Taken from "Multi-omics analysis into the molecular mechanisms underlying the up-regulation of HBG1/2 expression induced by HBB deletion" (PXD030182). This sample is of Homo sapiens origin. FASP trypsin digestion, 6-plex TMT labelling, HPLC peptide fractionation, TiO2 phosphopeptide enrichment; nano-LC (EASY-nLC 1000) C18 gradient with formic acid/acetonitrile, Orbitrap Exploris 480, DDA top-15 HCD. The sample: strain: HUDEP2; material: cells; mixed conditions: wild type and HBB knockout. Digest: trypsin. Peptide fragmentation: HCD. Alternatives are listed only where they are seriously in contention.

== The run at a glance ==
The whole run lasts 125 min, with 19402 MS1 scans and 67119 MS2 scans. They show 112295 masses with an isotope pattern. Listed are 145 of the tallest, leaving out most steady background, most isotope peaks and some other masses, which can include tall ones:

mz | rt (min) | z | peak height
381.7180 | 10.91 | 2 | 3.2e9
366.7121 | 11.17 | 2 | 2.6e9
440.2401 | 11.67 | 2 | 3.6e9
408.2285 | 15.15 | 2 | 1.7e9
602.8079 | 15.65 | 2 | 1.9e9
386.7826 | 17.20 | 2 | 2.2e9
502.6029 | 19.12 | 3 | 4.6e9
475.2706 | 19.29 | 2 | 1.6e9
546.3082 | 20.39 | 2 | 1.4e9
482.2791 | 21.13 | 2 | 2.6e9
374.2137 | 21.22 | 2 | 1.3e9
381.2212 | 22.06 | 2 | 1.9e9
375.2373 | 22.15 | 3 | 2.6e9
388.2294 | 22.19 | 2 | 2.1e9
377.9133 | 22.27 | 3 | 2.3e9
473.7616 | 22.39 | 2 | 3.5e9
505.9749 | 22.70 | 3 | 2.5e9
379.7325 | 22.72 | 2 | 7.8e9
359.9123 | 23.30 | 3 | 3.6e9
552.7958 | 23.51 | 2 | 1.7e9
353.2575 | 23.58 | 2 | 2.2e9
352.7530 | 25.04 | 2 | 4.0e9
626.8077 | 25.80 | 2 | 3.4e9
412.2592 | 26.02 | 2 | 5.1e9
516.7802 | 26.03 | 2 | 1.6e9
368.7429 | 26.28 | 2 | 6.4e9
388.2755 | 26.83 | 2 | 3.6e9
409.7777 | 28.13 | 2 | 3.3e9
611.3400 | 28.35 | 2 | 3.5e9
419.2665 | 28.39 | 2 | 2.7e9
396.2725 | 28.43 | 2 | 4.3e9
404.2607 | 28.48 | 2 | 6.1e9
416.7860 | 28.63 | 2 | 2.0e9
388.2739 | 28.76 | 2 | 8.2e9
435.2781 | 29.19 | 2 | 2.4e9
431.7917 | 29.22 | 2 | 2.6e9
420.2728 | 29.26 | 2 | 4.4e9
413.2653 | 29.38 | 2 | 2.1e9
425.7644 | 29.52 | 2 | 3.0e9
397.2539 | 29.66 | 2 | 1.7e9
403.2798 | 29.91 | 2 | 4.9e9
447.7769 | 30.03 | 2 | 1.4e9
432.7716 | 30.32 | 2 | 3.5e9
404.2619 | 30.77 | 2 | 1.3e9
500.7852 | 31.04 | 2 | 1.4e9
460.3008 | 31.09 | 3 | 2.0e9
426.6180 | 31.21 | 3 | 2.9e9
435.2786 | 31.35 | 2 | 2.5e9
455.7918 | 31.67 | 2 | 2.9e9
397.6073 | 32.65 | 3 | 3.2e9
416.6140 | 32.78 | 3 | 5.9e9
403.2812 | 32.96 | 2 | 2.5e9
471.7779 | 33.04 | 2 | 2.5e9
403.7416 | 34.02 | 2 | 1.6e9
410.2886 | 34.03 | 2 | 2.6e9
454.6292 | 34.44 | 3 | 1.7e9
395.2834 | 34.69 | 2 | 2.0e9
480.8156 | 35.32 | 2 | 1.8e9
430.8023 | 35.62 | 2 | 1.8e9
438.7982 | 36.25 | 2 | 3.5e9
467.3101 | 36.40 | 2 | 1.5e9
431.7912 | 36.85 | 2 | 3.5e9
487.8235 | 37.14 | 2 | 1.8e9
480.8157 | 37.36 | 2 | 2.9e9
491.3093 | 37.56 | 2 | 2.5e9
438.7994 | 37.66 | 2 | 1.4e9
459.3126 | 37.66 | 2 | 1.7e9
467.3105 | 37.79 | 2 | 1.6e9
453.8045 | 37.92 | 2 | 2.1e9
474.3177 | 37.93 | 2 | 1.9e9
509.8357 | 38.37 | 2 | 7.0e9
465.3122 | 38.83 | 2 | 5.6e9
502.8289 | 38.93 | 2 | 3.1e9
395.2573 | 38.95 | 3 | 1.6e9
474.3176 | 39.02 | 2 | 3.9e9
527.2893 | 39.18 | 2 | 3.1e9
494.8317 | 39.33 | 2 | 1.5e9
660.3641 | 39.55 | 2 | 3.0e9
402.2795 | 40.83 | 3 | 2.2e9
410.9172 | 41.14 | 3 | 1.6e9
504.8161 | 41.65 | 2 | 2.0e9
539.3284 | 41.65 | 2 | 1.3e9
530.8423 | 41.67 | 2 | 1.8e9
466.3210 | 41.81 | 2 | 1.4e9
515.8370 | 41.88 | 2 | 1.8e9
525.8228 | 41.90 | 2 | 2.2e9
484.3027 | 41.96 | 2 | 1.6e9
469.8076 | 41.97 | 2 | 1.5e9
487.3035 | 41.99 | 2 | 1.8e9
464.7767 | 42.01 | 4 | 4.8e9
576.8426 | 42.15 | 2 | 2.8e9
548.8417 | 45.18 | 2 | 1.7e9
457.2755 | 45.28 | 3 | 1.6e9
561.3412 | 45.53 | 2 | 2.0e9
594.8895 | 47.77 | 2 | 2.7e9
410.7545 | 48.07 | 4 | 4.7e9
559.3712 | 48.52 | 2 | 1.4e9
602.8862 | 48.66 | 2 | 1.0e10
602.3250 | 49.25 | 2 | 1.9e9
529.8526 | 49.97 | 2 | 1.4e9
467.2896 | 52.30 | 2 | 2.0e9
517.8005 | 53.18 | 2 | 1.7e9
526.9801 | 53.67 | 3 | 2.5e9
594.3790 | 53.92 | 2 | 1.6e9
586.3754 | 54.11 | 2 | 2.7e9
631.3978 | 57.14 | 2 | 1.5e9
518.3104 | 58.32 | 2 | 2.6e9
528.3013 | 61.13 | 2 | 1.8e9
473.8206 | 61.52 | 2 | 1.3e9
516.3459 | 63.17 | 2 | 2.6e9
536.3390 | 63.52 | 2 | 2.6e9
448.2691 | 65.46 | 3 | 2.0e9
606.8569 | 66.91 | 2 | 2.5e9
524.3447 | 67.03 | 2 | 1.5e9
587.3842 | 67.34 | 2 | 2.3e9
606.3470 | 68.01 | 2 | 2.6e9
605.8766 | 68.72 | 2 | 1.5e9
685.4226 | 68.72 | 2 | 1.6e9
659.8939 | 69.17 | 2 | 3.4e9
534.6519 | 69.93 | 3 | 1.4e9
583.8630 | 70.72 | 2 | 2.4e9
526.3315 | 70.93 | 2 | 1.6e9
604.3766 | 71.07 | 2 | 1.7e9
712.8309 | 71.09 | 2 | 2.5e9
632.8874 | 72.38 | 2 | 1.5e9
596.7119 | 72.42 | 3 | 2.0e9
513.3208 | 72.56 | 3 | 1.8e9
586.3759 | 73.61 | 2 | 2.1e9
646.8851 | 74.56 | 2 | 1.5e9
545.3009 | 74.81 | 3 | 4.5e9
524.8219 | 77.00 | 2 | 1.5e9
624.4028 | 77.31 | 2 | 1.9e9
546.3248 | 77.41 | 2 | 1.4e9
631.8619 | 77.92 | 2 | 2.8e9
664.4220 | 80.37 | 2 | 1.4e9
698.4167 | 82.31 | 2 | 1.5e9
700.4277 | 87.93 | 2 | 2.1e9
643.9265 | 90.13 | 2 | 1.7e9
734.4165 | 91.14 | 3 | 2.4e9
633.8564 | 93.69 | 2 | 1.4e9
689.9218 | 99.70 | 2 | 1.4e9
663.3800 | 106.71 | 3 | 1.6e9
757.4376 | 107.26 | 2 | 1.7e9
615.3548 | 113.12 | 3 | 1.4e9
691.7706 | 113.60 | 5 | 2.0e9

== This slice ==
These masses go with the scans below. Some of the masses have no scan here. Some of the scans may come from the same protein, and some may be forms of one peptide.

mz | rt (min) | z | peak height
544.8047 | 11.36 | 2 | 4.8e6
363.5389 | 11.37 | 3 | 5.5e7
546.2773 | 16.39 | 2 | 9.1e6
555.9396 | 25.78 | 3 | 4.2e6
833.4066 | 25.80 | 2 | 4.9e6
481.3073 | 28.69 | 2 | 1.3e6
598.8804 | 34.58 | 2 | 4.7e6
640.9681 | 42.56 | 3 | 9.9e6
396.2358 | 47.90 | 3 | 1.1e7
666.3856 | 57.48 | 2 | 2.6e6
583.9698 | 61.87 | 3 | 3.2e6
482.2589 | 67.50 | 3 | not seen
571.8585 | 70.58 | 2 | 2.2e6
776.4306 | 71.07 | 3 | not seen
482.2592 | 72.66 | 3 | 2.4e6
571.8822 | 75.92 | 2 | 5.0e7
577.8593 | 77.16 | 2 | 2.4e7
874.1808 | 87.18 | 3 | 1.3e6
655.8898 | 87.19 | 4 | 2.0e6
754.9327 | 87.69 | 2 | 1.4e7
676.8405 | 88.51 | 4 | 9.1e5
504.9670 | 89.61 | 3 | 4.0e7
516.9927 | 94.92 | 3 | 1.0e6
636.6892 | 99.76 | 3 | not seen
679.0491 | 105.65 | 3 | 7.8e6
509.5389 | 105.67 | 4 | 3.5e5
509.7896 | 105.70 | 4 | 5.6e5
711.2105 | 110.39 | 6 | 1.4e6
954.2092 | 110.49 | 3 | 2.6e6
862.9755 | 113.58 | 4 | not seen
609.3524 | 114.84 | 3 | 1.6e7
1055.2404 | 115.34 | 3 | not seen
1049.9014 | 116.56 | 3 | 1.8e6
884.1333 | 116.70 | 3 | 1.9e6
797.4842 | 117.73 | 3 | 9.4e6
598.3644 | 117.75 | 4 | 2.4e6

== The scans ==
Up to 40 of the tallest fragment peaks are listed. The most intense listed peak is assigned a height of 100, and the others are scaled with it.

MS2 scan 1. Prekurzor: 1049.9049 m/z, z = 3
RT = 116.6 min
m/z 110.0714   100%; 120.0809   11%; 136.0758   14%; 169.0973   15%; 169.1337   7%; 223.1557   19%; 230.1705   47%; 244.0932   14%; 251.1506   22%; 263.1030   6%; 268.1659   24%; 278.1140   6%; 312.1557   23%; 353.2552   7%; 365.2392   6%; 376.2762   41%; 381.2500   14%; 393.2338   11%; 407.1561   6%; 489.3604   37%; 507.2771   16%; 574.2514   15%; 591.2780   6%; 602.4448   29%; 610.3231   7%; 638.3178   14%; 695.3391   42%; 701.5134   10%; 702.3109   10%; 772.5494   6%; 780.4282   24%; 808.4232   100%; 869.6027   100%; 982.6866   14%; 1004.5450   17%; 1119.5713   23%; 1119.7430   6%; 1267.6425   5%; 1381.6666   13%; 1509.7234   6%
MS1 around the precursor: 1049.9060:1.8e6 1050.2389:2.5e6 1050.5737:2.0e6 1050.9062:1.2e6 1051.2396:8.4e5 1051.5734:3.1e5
Fragment matches: 110.07 (imm(H)), 120.08 (imm(F)), 136.08 (imm(Y)), 169.10 (int PA), 223.16 (int LH-CO), 230.17 (tag ion), 244.09 (int DQ), 251.15 (int LH), 263.10 (int DF), 268.17 (int GLP), 278.11 (int YN), 312.16 (int PVD), 365.24 (a_1), 376.28 (y_1), 381.25 (int LPAV), 393.23 (b_1), 407.16 (int DQY), 489.36 (y_2), 507.28 (b_2), 574.25 (int PVDFD), 602.44 (y_3), 610.32 (a_3), 638.32 (b_3), 695.34 (b_4), 701.51 (y_4), 702.31 (int PVDFDQ), 772.55 (y_5), 780.43 (a_5), 808.42 (b_5), 869.60 (y_6), 982.69 (y_7), 1004.55 (b_7), 1119.57 (b_8), 1119.74 (y_8), 1381.67 (b_10), 1509.72 (b_11)
Putative peptide: (+229.16)-YNMGLPVDFDQYNELHLPAVILK(+229.16)
Assignment confidence: very high
Not ruled out: none close

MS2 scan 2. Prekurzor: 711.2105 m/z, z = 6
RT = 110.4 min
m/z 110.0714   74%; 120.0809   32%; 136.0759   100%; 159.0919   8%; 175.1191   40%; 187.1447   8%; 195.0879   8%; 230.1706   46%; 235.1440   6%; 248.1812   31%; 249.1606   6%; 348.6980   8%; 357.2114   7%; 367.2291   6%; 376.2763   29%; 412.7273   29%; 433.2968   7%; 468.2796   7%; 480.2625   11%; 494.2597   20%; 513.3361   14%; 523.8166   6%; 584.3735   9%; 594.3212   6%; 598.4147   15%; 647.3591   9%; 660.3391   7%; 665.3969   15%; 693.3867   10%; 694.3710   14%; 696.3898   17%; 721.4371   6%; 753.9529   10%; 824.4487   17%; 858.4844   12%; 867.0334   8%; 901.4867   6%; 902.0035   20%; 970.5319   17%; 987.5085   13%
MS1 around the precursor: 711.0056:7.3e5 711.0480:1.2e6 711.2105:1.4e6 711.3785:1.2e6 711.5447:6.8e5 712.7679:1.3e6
Fragment matches: 110.07 (imm(H)), 136.08 (imm(Y)), 159.09 (imm(W)), 175.12 (y_1), 195.09 (int HG), 230.17 (tag ion), 348.70 (b_4²⁺), 367.23 (b_1), 412.73 (b_5²⁺), 468.28 (b_2), 494.26 (b_6²⁺), 647.36 (y_15³⁺), 665.40 (y_9²⁺), 696.39 (b_4), 824.45 (b_5), 858.48 (y_7), 902.00 (y_14²⁺), 970.53 (y_15²⁺), 987.51 (b_6)
Putative peptide: (+229.16)-HTLDQYVESDYTLLYLHHGLTSDNK(+229.16)PSLSWLR selected as M+2
Assignment confidence: high
Not ruled out: none close

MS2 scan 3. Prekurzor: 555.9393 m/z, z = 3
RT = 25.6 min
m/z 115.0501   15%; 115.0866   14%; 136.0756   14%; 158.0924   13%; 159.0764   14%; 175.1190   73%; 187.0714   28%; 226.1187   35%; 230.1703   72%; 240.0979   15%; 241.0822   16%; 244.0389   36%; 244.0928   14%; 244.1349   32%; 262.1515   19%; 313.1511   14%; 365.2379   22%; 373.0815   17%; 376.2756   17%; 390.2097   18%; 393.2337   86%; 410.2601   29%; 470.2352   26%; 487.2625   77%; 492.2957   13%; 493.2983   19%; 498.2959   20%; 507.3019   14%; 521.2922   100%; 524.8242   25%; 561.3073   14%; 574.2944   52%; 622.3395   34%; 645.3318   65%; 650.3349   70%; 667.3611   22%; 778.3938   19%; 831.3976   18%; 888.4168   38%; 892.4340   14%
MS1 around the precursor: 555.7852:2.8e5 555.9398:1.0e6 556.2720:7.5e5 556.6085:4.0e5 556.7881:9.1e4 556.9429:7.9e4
Fragment matches: 115.05 (int GG), 136.08 (imm(Y)), 158.09 (y_1-NH3), 159.08 (int AS), 175.12 (y_1), 187.07 (int GE), 226.12 (int PQ), 230.17 (tag ion), 244.09 (int GGE), 244.13 (y_4²⁺), 262.15 (y_2), 313.15 (int SPQ), 365.24 (a_1), 390.21 (y_3), 393.23 (b_1), 470.24 (y_4-NH3), 487.26 (y_4), 493.30 (a_2), 521.29 (b_2), 574.29 (y_5), 622.34 (a_3), 645.33 (y_6), 650.33 (b_3), 778.39 (b_4), 831.40 (y_8), 888.42 (y_9), 892.43 (b_6)
Putative peptide: (+229.16)-YQEQGGEASPQSR
Assignment confidence: very high
Not ruled out: none close

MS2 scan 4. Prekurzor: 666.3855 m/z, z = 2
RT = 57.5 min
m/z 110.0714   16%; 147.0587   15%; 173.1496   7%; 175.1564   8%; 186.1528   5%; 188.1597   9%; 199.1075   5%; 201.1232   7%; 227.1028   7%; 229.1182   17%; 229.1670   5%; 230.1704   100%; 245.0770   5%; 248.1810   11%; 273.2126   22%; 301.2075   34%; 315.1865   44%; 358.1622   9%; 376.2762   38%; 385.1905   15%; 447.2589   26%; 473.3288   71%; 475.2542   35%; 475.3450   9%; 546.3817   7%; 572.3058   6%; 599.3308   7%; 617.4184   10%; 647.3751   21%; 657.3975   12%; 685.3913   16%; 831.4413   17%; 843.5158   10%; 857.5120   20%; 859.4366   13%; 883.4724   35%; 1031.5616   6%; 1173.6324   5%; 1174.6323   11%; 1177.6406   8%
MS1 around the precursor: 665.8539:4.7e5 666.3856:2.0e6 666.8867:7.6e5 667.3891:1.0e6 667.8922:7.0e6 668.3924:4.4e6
Fragment matches: 230.17 (tag ion), 273.21 (a_1), 301.21 (b_1), 376.28 (y_1), 385.19 (int C[+71.0371]PL), 447.26 (a_2), 473.33 (y_2), 475.25 (b_2), 572.31 (b_3), 647.38 (y_3), 657.40 (a_4), 685.39 (b_4), 831.44 (a_5), 857.51 (y_5), 859.44 (b_5), 1031.56 (y_6)
Putative peptide: [+229.1629]-AC[+71.0371]PLC[+71.0371]PK[+229.1629]
Assignment confidence: high
Not ruled out: none close

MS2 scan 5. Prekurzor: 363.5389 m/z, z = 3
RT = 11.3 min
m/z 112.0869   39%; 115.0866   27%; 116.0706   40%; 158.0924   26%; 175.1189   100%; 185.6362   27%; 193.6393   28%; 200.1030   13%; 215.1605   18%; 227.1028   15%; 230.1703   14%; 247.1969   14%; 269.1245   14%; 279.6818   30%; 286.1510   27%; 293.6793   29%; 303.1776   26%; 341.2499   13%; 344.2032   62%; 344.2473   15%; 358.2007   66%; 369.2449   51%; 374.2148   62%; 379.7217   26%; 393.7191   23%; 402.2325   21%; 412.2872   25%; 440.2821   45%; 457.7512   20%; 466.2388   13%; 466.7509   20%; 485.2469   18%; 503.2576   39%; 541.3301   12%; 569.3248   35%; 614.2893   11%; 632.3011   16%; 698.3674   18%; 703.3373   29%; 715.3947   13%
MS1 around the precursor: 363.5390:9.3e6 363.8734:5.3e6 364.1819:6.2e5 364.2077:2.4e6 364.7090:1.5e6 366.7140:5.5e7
Fragment matches: 112.09 (imm(R-NH3)), 158.09 (y_1-NH3), 175.12 (y_1), 193.64 (b_1²⁺), 200.10 (int AQ), 230.17 (tag ion), 286.15 (y_2-NH3), 293.68 (b_3²⁺), 303.18 (y_2), 358.20 (b_4²⁺), 374.21 (y_3), 393.72 (b_5²⁺), 440.28 (b_2-NH3), 457.75 (b_6²⁺), 485.25 (y_4-H2O), 503.26 (y_4), 569.32 (b_3-NH3), 614.29 (y_5-H2O), 632.30 (y_5), 698.37 (b_4-NH3), 703.34 (y_6), 715.39 (b_4)
Putative peptide: (+229.16)-RAEEAQR
Assignment confidence: very high
Not ruled out: none close

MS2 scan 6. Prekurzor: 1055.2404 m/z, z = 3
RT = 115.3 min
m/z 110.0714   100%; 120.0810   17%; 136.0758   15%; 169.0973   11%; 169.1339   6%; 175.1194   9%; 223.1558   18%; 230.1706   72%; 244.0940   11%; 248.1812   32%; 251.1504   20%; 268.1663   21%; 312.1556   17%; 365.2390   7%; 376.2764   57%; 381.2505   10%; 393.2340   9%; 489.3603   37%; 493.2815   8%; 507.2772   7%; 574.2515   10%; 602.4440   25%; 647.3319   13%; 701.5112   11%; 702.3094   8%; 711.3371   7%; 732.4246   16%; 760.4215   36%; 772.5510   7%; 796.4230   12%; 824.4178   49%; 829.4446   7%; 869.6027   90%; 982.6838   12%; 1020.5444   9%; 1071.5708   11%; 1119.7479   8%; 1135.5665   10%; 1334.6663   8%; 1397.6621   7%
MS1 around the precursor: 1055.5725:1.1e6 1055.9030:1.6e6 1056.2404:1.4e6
Relative to scan 1, the neutral mass is about 16.01 Da heavier. Recurring here: that scan's y_1, y_2, y_3, y_4, y_5, y_6, y_7 and y_8. Moved by the same mass: that scan's b_4 to 711.34, b_5 to 824.42, b_7 to 1020.54, b_8 to 1135.57, b_10 to 1397.66.
Fragment matches: 110.07 (imm(H)), 120.08 (imm(F)), 136.08 (imm(Y)), 169.10 (int PA), 223.16 (int LH-CO), 230.17 (tag ion), 244.09 (int DQ), 251.15 (int LH), 268.17 (int GLP), 312.16 (int PVD), 365.24 (a_1), 376.28 (y_1), 381.25 (int LPAV), 393.23 (b_1), 489.36 (y_2), 507.28 (b_2), 574.25 (int PVDFD), 602.44 (y_3), 647.33 (b_4-CH4SO), 701.51 (y_4), 702.31 (int PVDFDQ), 711.34 (b_4), 760.42 (b_5-CH4SO), 772.55 (y_5), 796.42 (a_5), 824.42 (b_5), 869.60 (y_6), 982.68 (y_7), 1020.54 (b_7), 1071.57 (b_8-CH4SO), 1119.75 (y_8), 1135.57 (b_8), 1397.66 (b_10)
Putative peptide: (+229.16)-YNM(+15.99)GLPVDFDQYNELHLPAVILK(+229.16)
Assignment confidence: very high
Not ruled out: none close

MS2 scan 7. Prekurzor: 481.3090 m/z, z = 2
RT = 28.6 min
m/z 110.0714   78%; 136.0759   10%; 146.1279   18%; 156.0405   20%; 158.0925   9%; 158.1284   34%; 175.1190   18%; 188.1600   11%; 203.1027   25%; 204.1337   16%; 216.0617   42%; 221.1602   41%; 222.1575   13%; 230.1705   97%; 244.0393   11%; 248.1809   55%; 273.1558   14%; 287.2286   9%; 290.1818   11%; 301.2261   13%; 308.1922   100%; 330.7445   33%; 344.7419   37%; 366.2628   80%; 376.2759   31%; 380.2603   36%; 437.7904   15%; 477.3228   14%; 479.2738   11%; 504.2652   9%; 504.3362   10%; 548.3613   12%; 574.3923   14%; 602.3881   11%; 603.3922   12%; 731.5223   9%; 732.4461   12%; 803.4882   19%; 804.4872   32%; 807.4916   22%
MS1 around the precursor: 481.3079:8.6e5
Fragment matches: -
Putative peptide: not identified

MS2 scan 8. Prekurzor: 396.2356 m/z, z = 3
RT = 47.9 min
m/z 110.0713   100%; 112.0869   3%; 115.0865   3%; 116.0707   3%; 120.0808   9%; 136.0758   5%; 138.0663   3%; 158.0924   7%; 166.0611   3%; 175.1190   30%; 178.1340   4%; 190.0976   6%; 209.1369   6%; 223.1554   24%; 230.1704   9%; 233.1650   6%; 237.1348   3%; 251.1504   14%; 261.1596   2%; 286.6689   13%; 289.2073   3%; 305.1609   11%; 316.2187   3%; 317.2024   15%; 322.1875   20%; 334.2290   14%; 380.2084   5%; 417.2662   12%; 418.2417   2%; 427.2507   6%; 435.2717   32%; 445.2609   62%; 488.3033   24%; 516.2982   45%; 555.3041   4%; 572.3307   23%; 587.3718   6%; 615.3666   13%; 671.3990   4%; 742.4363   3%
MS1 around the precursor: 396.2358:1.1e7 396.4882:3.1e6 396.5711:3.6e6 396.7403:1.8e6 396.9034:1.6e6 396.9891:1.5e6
Fragment matches: 110.07 (imm(H)), 112.09 (imm(R-NH3)), 120.08 (imm(F)), 158.09 (y_1-NH3), 175.12 (y_1), 223.16 (int HI-CO), 230.17 (tag ion), 233.17 (int IF-CO), 237.13 (int VH), 251.15 (int HI), 261.16 (int IF), 286.67 (y_4²⁺), 289.21 (a_1), 305.16 (y_2-NH3), 317.20 (b_1), 322.19 (y_2), 417.27 (a_2), 418.24 (y_3-NH3), 427.25 (b_2-H2O), 435.27 (y_3), 445.26 (b_2), 488.30 (a_3), 516.30 (b_3), 555.30 (y_4-NH3), 572.33 (y_4), 587.37 (a_4), 615.37 (b_4), 671.40 (y_5), 742.44 (y_6)
Putative peptide: (+229.16)-SQAVHIFR
Assignment confidence: very high
Not ruled out: none close

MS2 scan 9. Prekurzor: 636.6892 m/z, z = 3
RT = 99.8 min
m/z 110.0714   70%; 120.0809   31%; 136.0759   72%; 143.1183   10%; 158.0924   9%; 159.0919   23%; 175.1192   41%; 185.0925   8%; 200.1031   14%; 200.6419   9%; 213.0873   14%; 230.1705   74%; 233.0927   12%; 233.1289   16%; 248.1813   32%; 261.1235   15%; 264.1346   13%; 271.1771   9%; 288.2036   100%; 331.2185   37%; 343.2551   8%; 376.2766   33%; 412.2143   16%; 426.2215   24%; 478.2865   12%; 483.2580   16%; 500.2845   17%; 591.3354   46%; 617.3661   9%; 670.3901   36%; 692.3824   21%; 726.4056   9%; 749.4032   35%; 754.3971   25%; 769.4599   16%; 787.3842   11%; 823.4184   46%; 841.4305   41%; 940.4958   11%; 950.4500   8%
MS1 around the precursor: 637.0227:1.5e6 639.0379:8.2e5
Fragment matches: 136.08 (imm(Y)), 158.09 (y_1-NH3), 175.12 (y_1), 185.09 (int PD-CO), 200.10 (int AQ), 213.09 (int PD), 230.17 (tag ion), 233.13 (int PY-CO), 261.12 (int PY), 271.18 (y_2-NH3), 288.20 (y_2), 331.22 (b_1), 483.26 (y_4-NH3), 500.28 (y_4), 591.34 (b_3), 670.39 (y_6), 726.41 (a_4), 754.40 (b_4), 769.46 (y_7), 823.42 (b_5-H2O), 841.43 (b_5), 940.50 (b_6)
Putative peptide: (+229.16)-TPYYSVAQVGIPDLR
Assignment confidence: very high
Not ruled out: none close

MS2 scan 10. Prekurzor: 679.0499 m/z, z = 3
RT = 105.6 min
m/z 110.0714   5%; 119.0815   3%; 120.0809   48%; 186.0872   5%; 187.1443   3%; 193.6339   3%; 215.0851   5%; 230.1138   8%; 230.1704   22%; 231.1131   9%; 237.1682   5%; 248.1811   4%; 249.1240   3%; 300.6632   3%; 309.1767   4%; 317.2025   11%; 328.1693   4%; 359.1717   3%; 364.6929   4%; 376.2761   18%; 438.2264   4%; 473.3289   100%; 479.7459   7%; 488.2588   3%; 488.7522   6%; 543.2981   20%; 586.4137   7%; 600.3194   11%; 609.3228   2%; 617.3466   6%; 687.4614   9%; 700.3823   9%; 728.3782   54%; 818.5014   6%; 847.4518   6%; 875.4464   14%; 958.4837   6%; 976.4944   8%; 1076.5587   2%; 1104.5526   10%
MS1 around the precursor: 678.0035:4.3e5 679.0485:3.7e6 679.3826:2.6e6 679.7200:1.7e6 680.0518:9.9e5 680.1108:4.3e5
Fragment matches: 120.08 (imm(F)), 186.09 (int GQ), 230.11 (int TQ), 230.17 (tag ion), 231.11 (int FT-H2O), 237.17 (y_2²⁺), 249.12 (int FT), 317.20 (b_1), 376.28 (y_1), 473.33 (y_2), 543.30 (b_3), 586.41 (y_3), 600.32 (b_4), 687.46 (y_4), 700.38 (a_5), 728.38 (b_5), 818.50 (y_5), 847.45 (a_6), 875.45 (b_6), 958.48 (b_7-H2O), 976.49 (b_7), 1076.56 (a_8), 1104.55 (b_8)
Putative peptide: (+229.16)-SPEGQFTQLMTLPK(+229.16)
Assignment confidence: very high
Not ruled out: none close

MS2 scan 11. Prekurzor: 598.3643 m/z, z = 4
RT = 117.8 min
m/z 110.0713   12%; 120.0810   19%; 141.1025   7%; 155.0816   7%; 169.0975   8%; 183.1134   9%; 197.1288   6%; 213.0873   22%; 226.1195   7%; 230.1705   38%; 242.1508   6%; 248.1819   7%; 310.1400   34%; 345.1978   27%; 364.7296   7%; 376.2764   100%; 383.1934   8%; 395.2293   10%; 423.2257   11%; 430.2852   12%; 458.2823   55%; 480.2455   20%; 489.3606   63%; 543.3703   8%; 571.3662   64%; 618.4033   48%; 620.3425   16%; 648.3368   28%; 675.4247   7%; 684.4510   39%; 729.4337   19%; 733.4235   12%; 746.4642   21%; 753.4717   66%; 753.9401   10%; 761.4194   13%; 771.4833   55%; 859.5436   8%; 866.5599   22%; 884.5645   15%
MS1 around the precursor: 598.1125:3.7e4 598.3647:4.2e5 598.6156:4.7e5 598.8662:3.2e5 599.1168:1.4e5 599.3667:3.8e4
Fragment matches: 141.10 (int PA-CO), 155.08 (int GP), 169.10 (int PA), 213.09 (int PD), 226.12 (int GPA), 230.17 (tag ion), 242.15 (int LQ), 310.14 (int PPD), 345.20 (b_1), 364.73 (y_4-H2O²⁺), 376.28 (y_1), 383.19 (int PDLG), 395.23 (int SLPP), 423.23 (int LPPD), 430.29 (a_2), 458.28 (b_2), 480.25 (int PPDLG), 489.36 (y_2), 543.37 (a_3), 571.37 (b_3), 618.40 (y_3), 684.45 (b_4), 729.43 (y_4-NH3), 746.46 (y_4), 753.47 (b_5-H2O), 753.94 (y_12²⁺), 771.48 (b_5), 859.54 (y_5), 866.56 (b_6-H2O), 884.56 (b_6)
Putative peptide: (+229.16)-DIILSLPPDLGPALQELK(+229.16)
Assignment confidence: very high
Not ruled out: none close

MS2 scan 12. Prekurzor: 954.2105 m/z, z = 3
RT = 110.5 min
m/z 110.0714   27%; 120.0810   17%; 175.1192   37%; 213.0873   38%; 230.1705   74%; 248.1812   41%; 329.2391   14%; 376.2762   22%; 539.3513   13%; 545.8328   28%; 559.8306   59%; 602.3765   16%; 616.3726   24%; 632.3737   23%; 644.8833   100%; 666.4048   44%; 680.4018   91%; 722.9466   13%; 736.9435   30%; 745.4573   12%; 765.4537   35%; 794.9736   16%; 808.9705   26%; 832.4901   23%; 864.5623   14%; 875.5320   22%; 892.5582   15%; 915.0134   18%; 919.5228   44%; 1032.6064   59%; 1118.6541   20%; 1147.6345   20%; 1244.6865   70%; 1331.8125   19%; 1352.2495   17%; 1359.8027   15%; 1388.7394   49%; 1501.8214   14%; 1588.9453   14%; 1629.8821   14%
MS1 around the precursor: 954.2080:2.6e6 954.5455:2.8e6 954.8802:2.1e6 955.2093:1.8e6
Fragment matches: 175.12 (y_1), 213.09 (int PD), 230.17 (tag ion), 329.24 (b_1), 539.35 (b_3-NH3), 559.83 (b_9²⁺), 616.37 (b_10²⁺), 632.37 (y_6), 644.88 (b_11²⁺), 680.40 (b_12²⁺), 736.94 (b_13²⁺), 745.46 (y_7), 765.45 (b_14²⁺), 808.97 (b_15²⁺), 832.49 (y_8), 864.56 (a_7), 875.53 (b_7-NH3), 892.56 (b_7), 915.01 (b_17²⁺), 919.52 (y_9), 1032.61 (y_10), 1118.65 (b_9), 1147.63 (y_11), 1244.69 (y_12), 1359.80 (b_12), 1388.74 (y_14), 1501.82 (y_15), 1629.88 (y_17)
Putative peptide: (+229.16)-VARPPAAPELGALGSPDLSSLSLAVSR
Assignment confidence: very high
Not ruled out: none close

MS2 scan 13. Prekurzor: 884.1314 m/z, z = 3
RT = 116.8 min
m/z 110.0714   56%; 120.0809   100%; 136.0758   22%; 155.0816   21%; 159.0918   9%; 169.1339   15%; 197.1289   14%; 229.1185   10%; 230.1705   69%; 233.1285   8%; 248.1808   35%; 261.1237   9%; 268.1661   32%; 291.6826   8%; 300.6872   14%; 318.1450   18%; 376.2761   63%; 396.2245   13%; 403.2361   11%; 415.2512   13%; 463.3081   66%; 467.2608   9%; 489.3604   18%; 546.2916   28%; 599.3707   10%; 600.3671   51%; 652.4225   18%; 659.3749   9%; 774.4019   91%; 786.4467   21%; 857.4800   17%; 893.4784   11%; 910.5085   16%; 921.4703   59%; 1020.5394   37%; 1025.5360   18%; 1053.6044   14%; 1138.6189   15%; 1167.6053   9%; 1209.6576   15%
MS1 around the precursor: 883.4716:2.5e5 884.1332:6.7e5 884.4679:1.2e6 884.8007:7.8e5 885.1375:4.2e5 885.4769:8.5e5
Fragment matches: 110.07 (imm(H)), 120.08 (imm(F)), 159.09 (imm(W)), 169.13 (int PV-CO), 197.13 (int PV), 229.12 (int LD), 230.17 (tag ion), 268.17 (int PVA), 291.68 (y_3-H2O²⁺), 300.69 (y_3²⁺), 376.28 (y_1), 415.25 (b_2), 463.31 (y_2), 546.29 (b_3), 600.37 (y_3), 659.37 (b_4), 774.40 (b_5), 786.45 (y_4), 857.48 (y_5), 893.48 (a_6), 921.47 (b_6), 1020.54 (b_7), 1053.60 (y_7), 1167.61 (b_8)
Putative peptide: (+229.16)-NAMLDFVFTVDDPVAWHSK(+229.16)
Assignment confidence: very high
Not ruled out: none close

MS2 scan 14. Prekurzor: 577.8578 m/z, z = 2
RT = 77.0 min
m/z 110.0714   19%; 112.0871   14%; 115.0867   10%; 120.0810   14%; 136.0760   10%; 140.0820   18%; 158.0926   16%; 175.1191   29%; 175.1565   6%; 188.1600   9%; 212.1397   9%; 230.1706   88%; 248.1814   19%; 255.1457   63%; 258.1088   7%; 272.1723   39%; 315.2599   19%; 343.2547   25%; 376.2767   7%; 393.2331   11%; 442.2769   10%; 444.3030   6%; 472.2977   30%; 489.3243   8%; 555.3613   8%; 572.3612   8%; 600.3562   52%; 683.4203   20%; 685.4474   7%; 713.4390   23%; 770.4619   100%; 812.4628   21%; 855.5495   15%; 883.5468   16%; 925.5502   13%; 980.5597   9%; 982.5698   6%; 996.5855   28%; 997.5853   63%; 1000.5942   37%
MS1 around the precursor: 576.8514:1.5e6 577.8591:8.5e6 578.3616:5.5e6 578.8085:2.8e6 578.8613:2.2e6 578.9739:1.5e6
Fragment matches: 112.09 (imm(R-NH3)), 158.09 (y_1-NH3), 175.12 (y_1), 230.17 (tag ion), 255.15 (y_2-NH3), 258.11 (int EQ), 272.17 (y_2), 315.26 (a_1), 343.25 (b_1), 442.28 (y_4), 444.30 (a_2), 472.30 (b_2), 555.36 (y_5), 572.36 (a_3), 600.36 (b_3), 683.42 (y_6), 685.45 (a_4), 713.44 (b_4), 770.46 (b_5), 812.46 (y_7), 855.55 (a_6), 883.55 (b_6)
Putative peptide: (+229.16)-LEQLGIPR
Assignment confidence: very high
Not ruled out: none close

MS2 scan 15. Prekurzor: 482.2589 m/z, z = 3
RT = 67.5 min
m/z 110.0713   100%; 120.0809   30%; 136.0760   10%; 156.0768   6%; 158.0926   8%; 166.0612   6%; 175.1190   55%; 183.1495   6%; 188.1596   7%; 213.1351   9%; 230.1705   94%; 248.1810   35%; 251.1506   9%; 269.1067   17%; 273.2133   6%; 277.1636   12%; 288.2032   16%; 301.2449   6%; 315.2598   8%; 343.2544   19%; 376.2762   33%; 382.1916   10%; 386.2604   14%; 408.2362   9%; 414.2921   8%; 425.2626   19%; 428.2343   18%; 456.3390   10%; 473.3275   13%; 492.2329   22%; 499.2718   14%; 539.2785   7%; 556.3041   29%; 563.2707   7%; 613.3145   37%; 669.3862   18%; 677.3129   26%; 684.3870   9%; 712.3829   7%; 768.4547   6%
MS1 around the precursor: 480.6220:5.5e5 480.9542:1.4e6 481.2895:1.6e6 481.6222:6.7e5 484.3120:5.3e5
Fragment matches: 110.07 (imm(H)), 158.09 (y_1-NH3), 175.12 (y_1), 213.14 (y_3²⁺), 230.17 (tag ion), 251.15 (int HL), 269.11 (int MH), 288.20 (y_2), 382.19 (int LMH), 408.24 (y_3-NH3), 425.26 (y_3), 428.23 (b_2-CH4SO), 492.23 (b_2), 499.27 (b_3-CH4SO), 539.28 (y_4-NH3), 556.30 (y_4), 563.27 (b_3), 613.31 (b_4-CH4SO), 669.39 (y_5), 677.31 (b_4), 712.38 (b_5-CH4SO), 768.45 (y_6)
Putative peptide: (+229.16)-M(+15.99)DANVLMHLR
Assignment confidence: very high
Not ruled out: none close

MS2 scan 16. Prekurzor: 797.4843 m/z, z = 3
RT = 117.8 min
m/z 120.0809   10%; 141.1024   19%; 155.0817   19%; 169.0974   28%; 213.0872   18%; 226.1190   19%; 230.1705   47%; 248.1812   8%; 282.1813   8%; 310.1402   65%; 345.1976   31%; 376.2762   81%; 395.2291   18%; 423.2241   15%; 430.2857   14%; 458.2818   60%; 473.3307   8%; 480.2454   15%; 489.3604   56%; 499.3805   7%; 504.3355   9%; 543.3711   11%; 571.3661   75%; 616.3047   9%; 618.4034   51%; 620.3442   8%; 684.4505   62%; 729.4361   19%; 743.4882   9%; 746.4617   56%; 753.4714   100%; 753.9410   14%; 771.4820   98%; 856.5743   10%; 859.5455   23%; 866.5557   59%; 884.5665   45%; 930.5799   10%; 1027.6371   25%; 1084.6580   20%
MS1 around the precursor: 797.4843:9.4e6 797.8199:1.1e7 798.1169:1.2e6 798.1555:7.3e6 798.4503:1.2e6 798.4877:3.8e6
Same neutral mass as scan 11, in a different charge state and at about the same time. The peaks in common include that scan's b_5, b_6, y_1, y_2, y_3, y_4, y_5 and y_12²⁺.
Fragment matches: 141.10 (int PA-CO), 155.08 (int GP), 169.10 (int PA), 213.09 (int PD), 226.12 (int GPA), 230.17 (tag ion), 282.18 (int PAL), 310.14 (int PPD), 345.20 (b_1), 376.28 (y_1), 395.23 (int SLPP), 423.22 (int LPPD), 430.29 (a_2), 458.28 (b_2), 480.25 (int PPDLG), 489.36 (y_2), 543.37 (a_3), 571.37 (b_3), 618.40 (y_3), 684.45 (b_4), 729.44 (y_4-NH3), 743.49 (a_5), 746.46 (y_4), 753.47 (b_5-H2O), 753.94 (y_12²⁺), 771.48 (b_5), 856.57 (a_6), 859.55 (y_5), 866.56 (b_6-H2O), 884.57 (b_6), 930.58 (y_6), 1027.64 (y_7), 1084.66 (y_8)
Putative peptide: (+229.16)-DIILSLPPDLGPALQELK(+229.16)
Assignment confidence: very high
Not ruled out: none close

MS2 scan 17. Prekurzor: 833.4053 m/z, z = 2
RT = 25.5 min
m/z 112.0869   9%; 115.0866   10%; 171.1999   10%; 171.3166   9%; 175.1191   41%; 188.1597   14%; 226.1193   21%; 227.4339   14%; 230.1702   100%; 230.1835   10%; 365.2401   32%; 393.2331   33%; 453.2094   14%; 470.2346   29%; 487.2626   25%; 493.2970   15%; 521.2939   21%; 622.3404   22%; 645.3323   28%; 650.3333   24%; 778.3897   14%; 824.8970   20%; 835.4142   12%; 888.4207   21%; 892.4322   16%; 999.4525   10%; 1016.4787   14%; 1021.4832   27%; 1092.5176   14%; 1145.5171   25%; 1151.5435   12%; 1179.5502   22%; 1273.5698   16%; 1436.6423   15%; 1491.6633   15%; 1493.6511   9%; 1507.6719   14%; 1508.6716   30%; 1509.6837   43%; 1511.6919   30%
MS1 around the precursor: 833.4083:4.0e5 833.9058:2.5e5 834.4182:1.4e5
Same neutral mass as scan 3, at another charge and at about the same time. Recurring here: that scan's b_2, b_3, b_4, b_6, y_1, y_4, y_6 and y_9.
Fragment matches: 112.09 (imm(R-NH3)), 175.12 (y_1), 226.12 (int PQ), 230.17 (tag ion), 365.24 (a_1), 393.23 (b_1), 470.23 (y_4-NH3), 487.26 (y_4), 493.30 (a_2), 521.29 (b_2), 622.34 (a_3), 645.33 (y_6), 650.33 (b_3), 778.39 (b_4), 824.90 (parent-NH3²⁺), 835.41 (b_5), 888.42 (y_9), 892.43 (b_6), 999.45 (y_10-NH3), 1016.48 (y_10), 1021.48 (b_7), 1092.52 (b_8), 1145.52 (y_11), 1179.55 (b_9), 1273.57 (y_12)
Putative peptide: (+229.16)-YQEQGGEASPQSR
Assignment confidence: very high
Not ruled out: none close

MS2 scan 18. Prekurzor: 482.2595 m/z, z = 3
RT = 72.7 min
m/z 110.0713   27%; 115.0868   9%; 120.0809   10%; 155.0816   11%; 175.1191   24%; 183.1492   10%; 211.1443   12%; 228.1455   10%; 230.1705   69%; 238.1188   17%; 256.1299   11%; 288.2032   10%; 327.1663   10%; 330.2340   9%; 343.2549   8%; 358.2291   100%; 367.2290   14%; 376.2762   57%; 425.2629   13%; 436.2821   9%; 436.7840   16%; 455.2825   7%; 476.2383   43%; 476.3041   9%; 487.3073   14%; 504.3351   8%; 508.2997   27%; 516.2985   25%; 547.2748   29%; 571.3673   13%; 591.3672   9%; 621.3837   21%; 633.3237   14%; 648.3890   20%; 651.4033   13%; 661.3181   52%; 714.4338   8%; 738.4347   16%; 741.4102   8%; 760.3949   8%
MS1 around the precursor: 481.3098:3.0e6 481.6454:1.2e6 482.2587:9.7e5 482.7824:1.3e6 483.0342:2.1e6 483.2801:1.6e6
The same precursor as scan 15, but 5 min later. A modification may sit on another residue here, which would move the fragments between the two sites. Shared peaks include that scan's y_1, y_2 and y_3.
Fragment matches: 110.07 (imm(H)), 175.12 (y_1), 230.17 (tag ion), 288.20 (y_2), 425.26 (y_3), 476.24 (b_2), 508.30 (y_4-CH4SO), 547.27 (b_3), 621.38 (y_5-CH4SO), 633.32 (a_4), 661.32 (b_4)
Putative peptide: (+229.16)-MDANVLM(+15.99)HLR
Assignment confidence: very high
Not ruled out: none close

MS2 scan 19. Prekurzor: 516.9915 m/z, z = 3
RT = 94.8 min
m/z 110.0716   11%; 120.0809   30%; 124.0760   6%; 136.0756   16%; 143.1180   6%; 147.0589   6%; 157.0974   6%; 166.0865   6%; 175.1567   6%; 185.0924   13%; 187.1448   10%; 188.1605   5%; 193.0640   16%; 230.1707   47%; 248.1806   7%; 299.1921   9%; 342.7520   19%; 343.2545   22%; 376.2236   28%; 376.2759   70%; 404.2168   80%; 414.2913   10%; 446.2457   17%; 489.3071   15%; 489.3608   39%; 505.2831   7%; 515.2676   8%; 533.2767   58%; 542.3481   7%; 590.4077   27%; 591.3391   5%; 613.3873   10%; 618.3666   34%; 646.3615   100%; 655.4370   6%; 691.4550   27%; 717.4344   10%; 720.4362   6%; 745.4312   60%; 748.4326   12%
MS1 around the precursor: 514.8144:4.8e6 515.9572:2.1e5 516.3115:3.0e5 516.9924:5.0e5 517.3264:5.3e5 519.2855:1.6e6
Fragment matches: 230.17 (tag ion), 376.28 (y_1), 446.25 (b_2), 489.36 (y_2), 505.28 (a_3), 515.27 (b_3-H2O), 533.28 (b_3), 590.41 (y_3), 618.37 (a_4), 646.36 (b_4), 691.46 (y_4), 717.43 (a_5), 745.43 (b_5)
Putative peptide: (+229.16)-TDSLVLTTLK(+229.16)
Assignment confidence: very high
Not ruled out: none close

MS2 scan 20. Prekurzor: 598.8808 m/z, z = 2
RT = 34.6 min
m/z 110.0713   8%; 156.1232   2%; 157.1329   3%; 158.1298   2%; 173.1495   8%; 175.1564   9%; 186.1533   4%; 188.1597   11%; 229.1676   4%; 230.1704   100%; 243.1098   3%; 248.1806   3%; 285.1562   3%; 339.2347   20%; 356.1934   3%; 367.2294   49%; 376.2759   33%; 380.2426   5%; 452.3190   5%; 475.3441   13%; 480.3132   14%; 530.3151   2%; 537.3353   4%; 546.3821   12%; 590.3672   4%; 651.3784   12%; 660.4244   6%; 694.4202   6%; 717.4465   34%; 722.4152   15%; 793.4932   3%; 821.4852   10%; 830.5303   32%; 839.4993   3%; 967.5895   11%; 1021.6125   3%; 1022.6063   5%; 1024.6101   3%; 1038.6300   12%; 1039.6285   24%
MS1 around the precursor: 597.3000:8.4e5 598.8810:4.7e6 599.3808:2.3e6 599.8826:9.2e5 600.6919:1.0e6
Fragment matches: 110.07 (imm(H)), 230.17 (tag ion), 243.11 (int GNA), 285.16 (int LGN), 339.23 (a_1), 356.19 (int LGNA), 367.23 (b_1), 376.28 (y_1), 452.32 (a_2), 475.34 (y_2), 480.31 (b_2), 537.34 (b_3), 546.38 (y_3), 590.37 (parent-NH3²⁺), 651.38 (b_4), 660.42 (y_4), 694.42 (a_5), 717.45 (y_5), 722.42 (b_5), 793.49 (a_6), 821.49 (b_6), 830.53 (y_6)
Putative peptide: (+229.16)-HLGNAVK(+229.16)
Assignment confidence: very high
Not ruled out: none close

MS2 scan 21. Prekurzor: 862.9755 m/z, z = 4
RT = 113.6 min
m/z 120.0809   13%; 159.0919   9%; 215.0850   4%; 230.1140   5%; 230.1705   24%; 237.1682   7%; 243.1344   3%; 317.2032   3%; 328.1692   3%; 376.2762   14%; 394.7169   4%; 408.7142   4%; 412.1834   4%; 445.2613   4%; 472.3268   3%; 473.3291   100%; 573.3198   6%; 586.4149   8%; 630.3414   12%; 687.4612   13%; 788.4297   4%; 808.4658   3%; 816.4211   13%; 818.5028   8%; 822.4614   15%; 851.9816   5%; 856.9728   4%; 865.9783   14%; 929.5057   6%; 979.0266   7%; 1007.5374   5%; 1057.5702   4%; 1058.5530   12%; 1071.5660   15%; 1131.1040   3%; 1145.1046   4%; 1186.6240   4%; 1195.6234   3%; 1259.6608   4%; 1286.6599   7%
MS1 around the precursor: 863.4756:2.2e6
Compared with scan 10, this peptide measures about 1413.75 Da heavier. Recurring here: that scan's b_1, y_1, y_2, y_2²⁺, y_3, y_4 and y_5.
Fragment matches: 120.08 (imm(F)), 159.09 (imm(W)), 230.11 (int TQ), 230.17 (tag ion), 237.17 (y_2²⁺), 243.13 (int LE), 317.20 (b_1), 376.28 (y_1), 412.18 (int PEGQ), 445.26 (b_2), 473.33 (y_2), 573.32 (b_3), 586.41 (y_3), 630.34 (b_4), 687.46 (y_4), 788.43 (a_5), 816.42 (b_5), 818.50 (y_5), 822.46 (b_10²⁺), 856.97 (b_11-H2O²⁺), 865.98 (b_11²⁺), 929.51 (b_6), 979.03 (b_13²⁺), 1007.54 (b_14²⁺), 1058.55 (b_7), 1071.57 (b_15²⁺), 1145.10 (b_16²⁺), 1186.62 (b_17-H2O²⁺), 1195.62 (b_17²⁺), 1259.66 (b_18²⁺), 1286.66 (b_9)
Putative peptide: (+229.16)-SQQGWLEIDK(+229.16)SPEGQFTQLMTLPK(+229.16)
Assignment confidence: very high
Not ruled out: none close

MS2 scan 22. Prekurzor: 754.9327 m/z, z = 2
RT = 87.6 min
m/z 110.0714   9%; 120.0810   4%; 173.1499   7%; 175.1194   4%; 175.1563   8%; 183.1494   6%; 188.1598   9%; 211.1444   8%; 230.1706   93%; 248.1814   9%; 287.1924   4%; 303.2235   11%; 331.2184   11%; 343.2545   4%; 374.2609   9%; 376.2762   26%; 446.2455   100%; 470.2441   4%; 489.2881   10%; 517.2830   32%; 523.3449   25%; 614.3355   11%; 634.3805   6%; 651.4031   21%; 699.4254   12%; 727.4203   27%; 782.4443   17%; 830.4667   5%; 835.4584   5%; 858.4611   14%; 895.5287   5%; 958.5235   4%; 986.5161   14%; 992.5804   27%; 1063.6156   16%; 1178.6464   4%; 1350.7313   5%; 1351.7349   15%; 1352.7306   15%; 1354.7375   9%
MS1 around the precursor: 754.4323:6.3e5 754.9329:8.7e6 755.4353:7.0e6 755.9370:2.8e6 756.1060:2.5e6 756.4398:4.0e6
Fragment matches: 120.08 (imm(F)), 183.15 (int PL-CO), 211.14 (int PL), 230.17 (tag ion), 303.22 (a_1), 331.22 (b_1), 376.28 (y_1), 446.25 (b_2), 470.24 (int PLMQ), 489.29 (a_3), 517.28 (b_3), 523.34 (y_2), 614.34 (b_4), 634.38 (y_3-NH3), 651.40 (y_3), 699.43 (a_5), 727.42 (b_5), 782.44 (y_4), 830.47 (a_6), 858.46 (b_6), 895.53 (y_5), 958.52 (a_7), 986.52 (b_7), 992.58 (y_6), 1063.62 (y_7), 1178.65 (y_8)
Putative peptide: (+229.16)-TDAPLMQFK(+229.16)
Assignment confidence: very high
Not ruled out: none close

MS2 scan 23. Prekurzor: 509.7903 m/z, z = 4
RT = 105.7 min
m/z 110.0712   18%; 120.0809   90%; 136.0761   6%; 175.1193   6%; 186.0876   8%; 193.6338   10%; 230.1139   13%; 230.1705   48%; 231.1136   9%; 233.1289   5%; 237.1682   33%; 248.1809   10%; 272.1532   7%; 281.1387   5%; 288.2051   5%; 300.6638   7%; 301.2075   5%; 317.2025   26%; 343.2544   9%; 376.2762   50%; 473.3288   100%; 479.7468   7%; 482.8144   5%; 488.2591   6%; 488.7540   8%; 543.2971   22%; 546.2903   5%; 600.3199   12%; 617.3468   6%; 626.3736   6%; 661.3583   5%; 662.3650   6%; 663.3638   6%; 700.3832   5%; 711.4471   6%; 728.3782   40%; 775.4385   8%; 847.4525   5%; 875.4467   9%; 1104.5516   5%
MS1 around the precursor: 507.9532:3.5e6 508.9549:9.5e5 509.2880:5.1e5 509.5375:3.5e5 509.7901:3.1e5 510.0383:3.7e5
Fragment matches: 120.08 (imm(F)), 186.09 (int GQ), 230.11 (int TQ), 230.17 (tag ion), 237.17 (y_2²⁺), 317.20 (b_1), 376.28 (y_1), 473.33 (y_2), 543.30 (b_3), 600.32 (b_4), 700.38 (a_5), 728.38 (b_5), 847.45 (a_6), 875.45 (b_6), 1104.55 (b_8)
Putative peptide: (+229.16)-SPEGQFTQLMTLPK(+229.16) selected as M+1
Assignment confidence: very high
Not ruled out: none close

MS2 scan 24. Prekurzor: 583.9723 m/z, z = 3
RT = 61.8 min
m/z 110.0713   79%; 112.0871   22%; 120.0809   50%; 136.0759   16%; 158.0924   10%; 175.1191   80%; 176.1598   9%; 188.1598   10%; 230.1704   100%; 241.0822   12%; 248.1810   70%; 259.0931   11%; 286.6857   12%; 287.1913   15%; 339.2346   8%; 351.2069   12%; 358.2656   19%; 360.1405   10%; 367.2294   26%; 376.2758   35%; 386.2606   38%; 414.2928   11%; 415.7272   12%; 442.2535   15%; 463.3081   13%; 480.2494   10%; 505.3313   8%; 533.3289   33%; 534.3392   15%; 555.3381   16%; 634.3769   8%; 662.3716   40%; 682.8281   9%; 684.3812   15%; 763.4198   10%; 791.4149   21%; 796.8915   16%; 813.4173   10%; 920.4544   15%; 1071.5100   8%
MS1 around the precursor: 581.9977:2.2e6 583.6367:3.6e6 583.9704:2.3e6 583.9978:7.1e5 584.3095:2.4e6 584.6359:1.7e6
Fragment matches: 112.09 (imm(R-NH3)), 120.08 (imm(F)), 158.09 (y_1-NH3), 175.12 (y_1), 230.17 (tag ion), 241.08 (int EE-H2O), 259.09 (int EE), 286.69 (y_4²⁺), 287.19 (b_1), 351.21 (y_5²⁺), 358.27 (a_2), 386.26 (b_2), 415.73 (y_6²⁺), 442.25 (y_3-NH3), 480.25 (y_7²⁺), 505.33 (a_3), 533.33 (b_3), 555.34 (y_4-NH3), 634.38 (a_4), 662.37 (b_4), 682.83 (y_10²⁺), 684.38 (y_5-NH3), 763.42 (a_5), 791.41 (b_5), 813.42 (y_6-NH3), 920.45 (b_6), 1071.51 (y_8-NH3)
Putative peptide: (+229.16)-GVFEEEEELQRR
Assignment confidence: very high
Not ruled out: none close

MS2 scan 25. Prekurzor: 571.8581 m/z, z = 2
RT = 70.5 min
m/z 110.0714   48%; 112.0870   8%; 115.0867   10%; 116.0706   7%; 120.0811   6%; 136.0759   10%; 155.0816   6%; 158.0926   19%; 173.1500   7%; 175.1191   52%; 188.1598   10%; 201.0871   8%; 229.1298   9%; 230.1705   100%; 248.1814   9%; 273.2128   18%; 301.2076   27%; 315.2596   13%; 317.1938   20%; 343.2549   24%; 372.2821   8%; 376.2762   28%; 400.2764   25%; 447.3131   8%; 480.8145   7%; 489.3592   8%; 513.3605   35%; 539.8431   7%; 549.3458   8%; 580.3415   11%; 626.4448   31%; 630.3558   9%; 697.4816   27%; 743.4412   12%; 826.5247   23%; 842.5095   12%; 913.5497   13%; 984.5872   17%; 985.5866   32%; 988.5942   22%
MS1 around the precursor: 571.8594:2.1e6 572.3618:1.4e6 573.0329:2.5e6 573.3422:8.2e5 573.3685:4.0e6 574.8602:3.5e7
Fragment matches: 112.09 (imm(R-NH3)), 158.09 (y_1-NH3), 175.12 (y_1), 201.09 (int AE), 229.13 (y_2-NH3), 230.17 (tag ion), 273.21 (a_1), 301.21 (b_1), 317.19 (y_3), 372.28 (a_2), 400.28 (b_2), 513.36 (b_3), 626.44 (b_4), 630.36 (y_6), 697.48 (b_5), 743.44 (y_7), 826.52 (b_6), 842.51 (y_8)
Putative peptide: (+229.16)-AVLLAEAAR
Assignment confidence: very high
Not ruled out: none close

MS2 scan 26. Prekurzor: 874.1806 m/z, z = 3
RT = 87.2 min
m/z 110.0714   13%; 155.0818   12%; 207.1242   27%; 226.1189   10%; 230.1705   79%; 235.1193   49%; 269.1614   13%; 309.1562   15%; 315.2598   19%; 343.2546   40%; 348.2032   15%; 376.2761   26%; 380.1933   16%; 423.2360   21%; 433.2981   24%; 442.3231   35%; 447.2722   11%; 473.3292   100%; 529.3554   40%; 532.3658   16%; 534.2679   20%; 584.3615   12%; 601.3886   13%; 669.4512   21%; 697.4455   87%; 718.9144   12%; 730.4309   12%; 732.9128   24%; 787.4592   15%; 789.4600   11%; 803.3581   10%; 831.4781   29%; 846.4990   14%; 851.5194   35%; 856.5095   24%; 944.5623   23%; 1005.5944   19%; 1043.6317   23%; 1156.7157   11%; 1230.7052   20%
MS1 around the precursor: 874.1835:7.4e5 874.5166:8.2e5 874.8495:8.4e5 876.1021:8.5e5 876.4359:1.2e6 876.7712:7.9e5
Fragment matches: 110.07 (imm(H)), 155.08 (int PG), 207.12 (int PH-CO), 226.12 (int PQ), 230.17 (tag ion), 235.12 (int PH), 309.16 (int PGPG), 315.26 (a_1), 343.25 (b_1), 348.20 (int PHL), 376.28 (y_1), 380.19 (int PGPQ), 442.32 (b_2), 447.27 (int PHLV), 473.33 (y_2), 529.36 (b_3), 534.27 (int PGPGPQ), 584.36 (y_3-NH3), 601.39 (y_3), 669.45 (a_5), 697.45 (b_5), 730.43 (y_4), 732.91 (b_13²⁺), 789.46 (b_14²⁺), 831.48 (y_5), 851.52 (b_7), 944.56 (y_6), 1005.59 (b_9), 1043.63 (y_7), 1156.72 (y_8), 1230.71 (b_11)
Putative peptide: (+229.16)-LVSPAPGPGPQPHLVITEQPK(+229.16)
Assignment confidence: very high
Not ruled out: none close

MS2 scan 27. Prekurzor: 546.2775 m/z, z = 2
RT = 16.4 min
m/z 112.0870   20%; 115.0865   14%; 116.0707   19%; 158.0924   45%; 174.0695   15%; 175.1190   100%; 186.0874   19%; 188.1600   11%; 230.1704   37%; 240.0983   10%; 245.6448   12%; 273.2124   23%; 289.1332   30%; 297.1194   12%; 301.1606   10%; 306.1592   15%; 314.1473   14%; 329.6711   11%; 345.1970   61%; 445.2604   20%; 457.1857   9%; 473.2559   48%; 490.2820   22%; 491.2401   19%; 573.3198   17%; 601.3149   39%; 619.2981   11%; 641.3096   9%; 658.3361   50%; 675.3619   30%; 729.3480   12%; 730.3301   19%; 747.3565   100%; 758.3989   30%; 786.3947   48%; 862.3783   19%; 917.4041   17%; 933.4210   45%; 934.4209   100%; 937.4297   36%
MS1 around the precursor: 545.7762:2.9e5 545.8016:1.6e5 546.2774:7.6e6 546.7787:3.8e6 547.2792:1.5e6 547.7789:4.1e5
Fragment matches: 112.09 (imm(R-NH3)), 158.09 (y_1-NH3), 175.12 (y_1), 186.09 (int QG), 230.17 (tag ion), 289.13 (y_2-NH3), 306.16 (y_2), 314.15 (int QQG), 345.20 (b_1), 445.26 (a_2), 473.26 (b_2), 491.24 (y_4), 573.32 (a_3), 601.31 (b_3), 619.30 (y_5), 641.31 (b_4-NH3), 658.34 (b_4), 730.33 (y_6-NH3), 747.36 (y_6), 758.40 (a_5), 786.39 (b_5)
Putative peptide: (+229.16)-DQQGQMR
Assignment confidence: very high
Not ruled out: none close

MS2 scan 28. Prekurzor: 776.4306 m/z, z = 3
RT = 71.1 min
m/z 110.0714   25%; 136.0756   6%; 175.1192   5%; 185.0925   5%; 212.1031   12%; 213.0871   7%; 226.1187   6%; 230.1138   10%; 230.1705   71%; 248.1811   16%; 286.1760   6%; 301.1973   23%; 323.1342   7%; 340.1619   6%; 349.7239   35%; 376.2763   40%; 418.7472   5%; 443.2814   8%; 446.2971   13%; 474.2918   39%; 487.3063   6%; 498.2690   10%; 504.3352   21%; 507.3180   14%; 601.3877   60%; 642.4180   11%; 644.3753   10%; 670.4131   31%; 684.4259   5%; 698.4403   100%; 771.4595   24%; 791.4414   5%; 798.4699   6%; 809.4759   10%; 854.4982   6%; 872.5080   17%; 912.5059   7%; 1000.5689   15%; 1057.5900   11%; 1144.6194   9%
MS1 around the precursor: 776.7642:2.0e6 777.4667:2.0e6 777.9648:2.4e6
Fragment matches: 212.10 (int TQ-H2O), 226.12 (int QP), 230.11 (int TQ), 230.17 (tag ion), 301.20 (y_3²⁺), 349.72 (y_4²⁺), 376.28 (y_1), 446.30 (a_2), 474.29 (b_2), 487.31 (y_2-NH3), 504.34 (y_2), 601.39 (y_3), 642.42 (a_4), 670.41 (b_4), 698.44 (y_4), 771.46 (b_5), 809.48 (y_5-NH3), 854.50 (b_6-H2O), 872.51 (b_6), 1000.57 (b_7), 1057.59 (b_8), 1144.62 (b_9)
Putative peptide: (+229.16)-PFPVTTQGSQQTQPPQK(+229.16)
Assignment confidence: very high
Not ruled out: none close

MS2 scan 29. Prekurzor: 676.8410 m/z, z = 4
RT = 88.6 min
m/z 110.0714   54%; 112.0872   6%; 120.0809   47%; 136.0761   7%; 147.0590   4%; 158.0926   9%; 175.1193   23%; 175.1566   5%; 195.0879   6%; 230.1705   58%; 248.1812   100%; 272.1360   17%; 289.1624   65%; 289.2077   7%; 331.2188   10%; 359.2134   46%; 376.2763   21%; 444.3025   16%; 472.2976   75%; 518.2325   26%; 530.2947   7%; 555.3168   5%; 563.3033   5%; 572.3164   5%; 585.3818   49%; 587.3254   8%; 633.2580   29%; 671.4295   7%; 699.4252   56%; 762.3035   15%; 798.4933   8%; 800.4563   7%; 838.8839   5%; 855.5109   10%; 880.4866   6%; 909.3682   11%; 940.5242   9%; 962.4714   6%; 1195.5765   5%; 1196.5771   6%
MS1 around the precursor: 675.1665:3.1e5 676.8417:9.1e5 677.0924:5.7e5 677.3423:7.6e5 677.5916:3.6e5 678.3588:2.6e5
Fragment matches: -
Putative peptide: none found

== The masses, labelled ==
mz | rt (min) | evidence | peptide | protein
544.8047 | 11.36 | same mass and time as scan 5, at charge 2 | (+229.16)-RAEEAQR | DBNL
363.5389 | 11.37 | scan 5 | (+229.16)-RAEEAQR | DBNL
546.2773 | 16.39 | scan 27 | (+229.16)-DQQGQMR | RELB
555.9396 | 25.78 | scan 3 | (+229.16)-YQEQGGEASPQSR | a variant or close relative of DBNL
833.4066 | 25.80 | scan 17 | (+229.16)-YQEQGGEASPQSR | a variant or close relative of DBNL
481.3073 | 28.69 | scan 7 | unknown | -
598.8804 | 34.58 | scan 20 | (+229.16)-HLGNAVK(+229.16) | TRMT1L
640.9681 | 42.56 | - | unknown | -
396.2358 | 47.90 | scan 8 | (+229.16)-SQAVHIFR | ERMAP
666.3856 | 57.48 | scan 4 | [+229.1629]-AC[+71.0371]PLC[+71.0371]PK[+229.1629] | TRMT1L (or a close relative)
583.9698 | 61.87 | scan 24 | (+229.16)-GVFEEEEELQRR | PAPOLA (or a close relative)
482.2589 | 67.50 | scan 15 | (+229.16)-M(+15.99)DANVLMHLR | TRMT1L
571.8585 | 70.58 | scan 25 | (+229.16)-AVLLAEAAR | SREBF2
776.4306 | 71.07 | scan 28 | (+229.16)-PFPVTTQGSQQTQPPQK(+229.16) | PAPOLA
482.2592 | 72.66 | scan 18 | (+229.16)-MDANVLM(+15.99)HLR | TRMT1L
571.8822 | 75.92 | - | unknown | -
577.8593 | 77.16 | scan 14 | (+229.16)-LEQLGIPR | ARHGAP1
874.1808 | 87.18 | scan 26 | (+229.16)-LVSPAPGPGPQPHLVITEQPK(+229.16) | RELB
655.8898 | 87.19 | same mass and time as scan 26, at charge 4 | (+229.16)-LVSPAPGPGPQPHLVITEQPK(+229.16) | RELB
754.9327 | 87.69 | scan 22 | (+229.16)-TDAPLMQFK(+229.16) | TRMT1L
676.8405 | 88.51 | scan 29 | unknown | -
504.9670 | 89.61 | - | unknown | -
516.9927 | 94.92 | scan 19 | (+229.16)-TDSLVLTTLK(+229.16) | SREBF2
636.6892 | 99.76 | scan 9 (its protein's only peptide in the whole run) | (+229.16)-TPYYSVAQVGIPDLR | MON1A (rests on one peptide)
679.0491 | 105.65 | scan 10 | (+229.16)-SPEGQFTQLMTLPK(+229.16) | TAMM41
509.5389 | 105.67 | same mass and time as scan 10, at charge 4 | (+229.16)-SPEGQFTQLMTLPK(+229.16) | TAMM41
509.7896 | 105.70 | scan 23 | (+229.16)-SPEGQFTQLMTLPK(+229.16) selected as M+1 | TAMM41
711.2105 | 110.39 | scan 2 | (+229.16)-HTLDQYVESDYTLLYLHHGLTSDNK(+229.16)PSLSWLR selected as M+2 | ARHGAP1
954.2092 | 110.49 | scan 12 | (+229.16)-VARPPAAPELGALGSPDLSSLSLAVSR | RELB
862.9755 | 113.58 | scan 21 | (+229.16)-SQQGWLEIDK(+229.16)SPEGQFTQLMTLPK(+229.16) | TAMM41
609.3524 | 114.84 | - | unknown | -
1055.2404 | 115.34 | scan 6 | (+229.16)-YNM(+15.99)GLPVDFDQYNELHLPAVILK(+229.16) | ARHGAP1
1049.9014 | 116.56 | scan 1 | (+229.16)-YNMGLPVDFDQYNELHLPAVILK(+229.16) | ARHGAP1
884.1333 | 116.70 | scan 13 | (+229.16)-NAMLDFVFTVDDPVAWHSK(+229.16) | TAMM41
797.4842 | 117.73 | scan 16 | (+229.16)-DIILSLPPDLGPALQELK(+229.16) | ERMAP
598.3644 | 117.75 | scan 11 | (+229.16)-DIILSLPPDLGPALQELK(+229.16) | ERMAP

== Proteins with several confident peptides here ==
- Scans 1, 2, 6 and 14: 3 peptides of Rho GTPase-activating protein 1 (ARHGAP1, Q07960). These scans cover residues 110-141, 201-208 and 297-319 of its 439 residues.
- Scans 3, 5 and 17: 2 peptides of Drebrin-like protein (DBNL, Q9UJU6) or of its close relatives.
- Scans 4, 15, 18, 20 and 22: 4 peptides of tRNA (guanine(27)-N(2))-dimethyltransferase (TRMT1L, Q7Z2T5). These scans cover residues 120-126, 296-302, 356-365 and 677-685 of its 733 residues. 1 of the peptides could also come from a close relative.
- Scans 8, 11 and 16: 2 peptides of Erythroid membrane-associated protein (ERMAP, Q96PL5). These scans cover residues 74-81 and 454-471 of its 475 residues.
- Scans 10, 13, 21 and 23: 3 peptides of Phosphatidate cytidylyltransferase, mitochondrial (TAMM41, Q96BW9). These scans cover residues 46-64 and 230-253 of its 452 residues.
- Scans 12, 26 and 27: 3 peptides of Transcription factor RelB (RELB, Q01201). These scans cover residues 23-49, 114-134 and 276-282 of its 579 residues.
- Scans 19 and 25: 2 peptides of Sterol regulatory element-binding protein 2 (SREBF2, Q12772). These scans cover residues 250-259 and 1103-1111 of its 1141 residues.
- Scans 24 and 28: 2 peptides of Poly(A) polymerase alpha (PAPOLA, P51003). These scans cover residues 2-18 and 50-61 of its 745 residues. 1 of the peptides could also come from a close relative.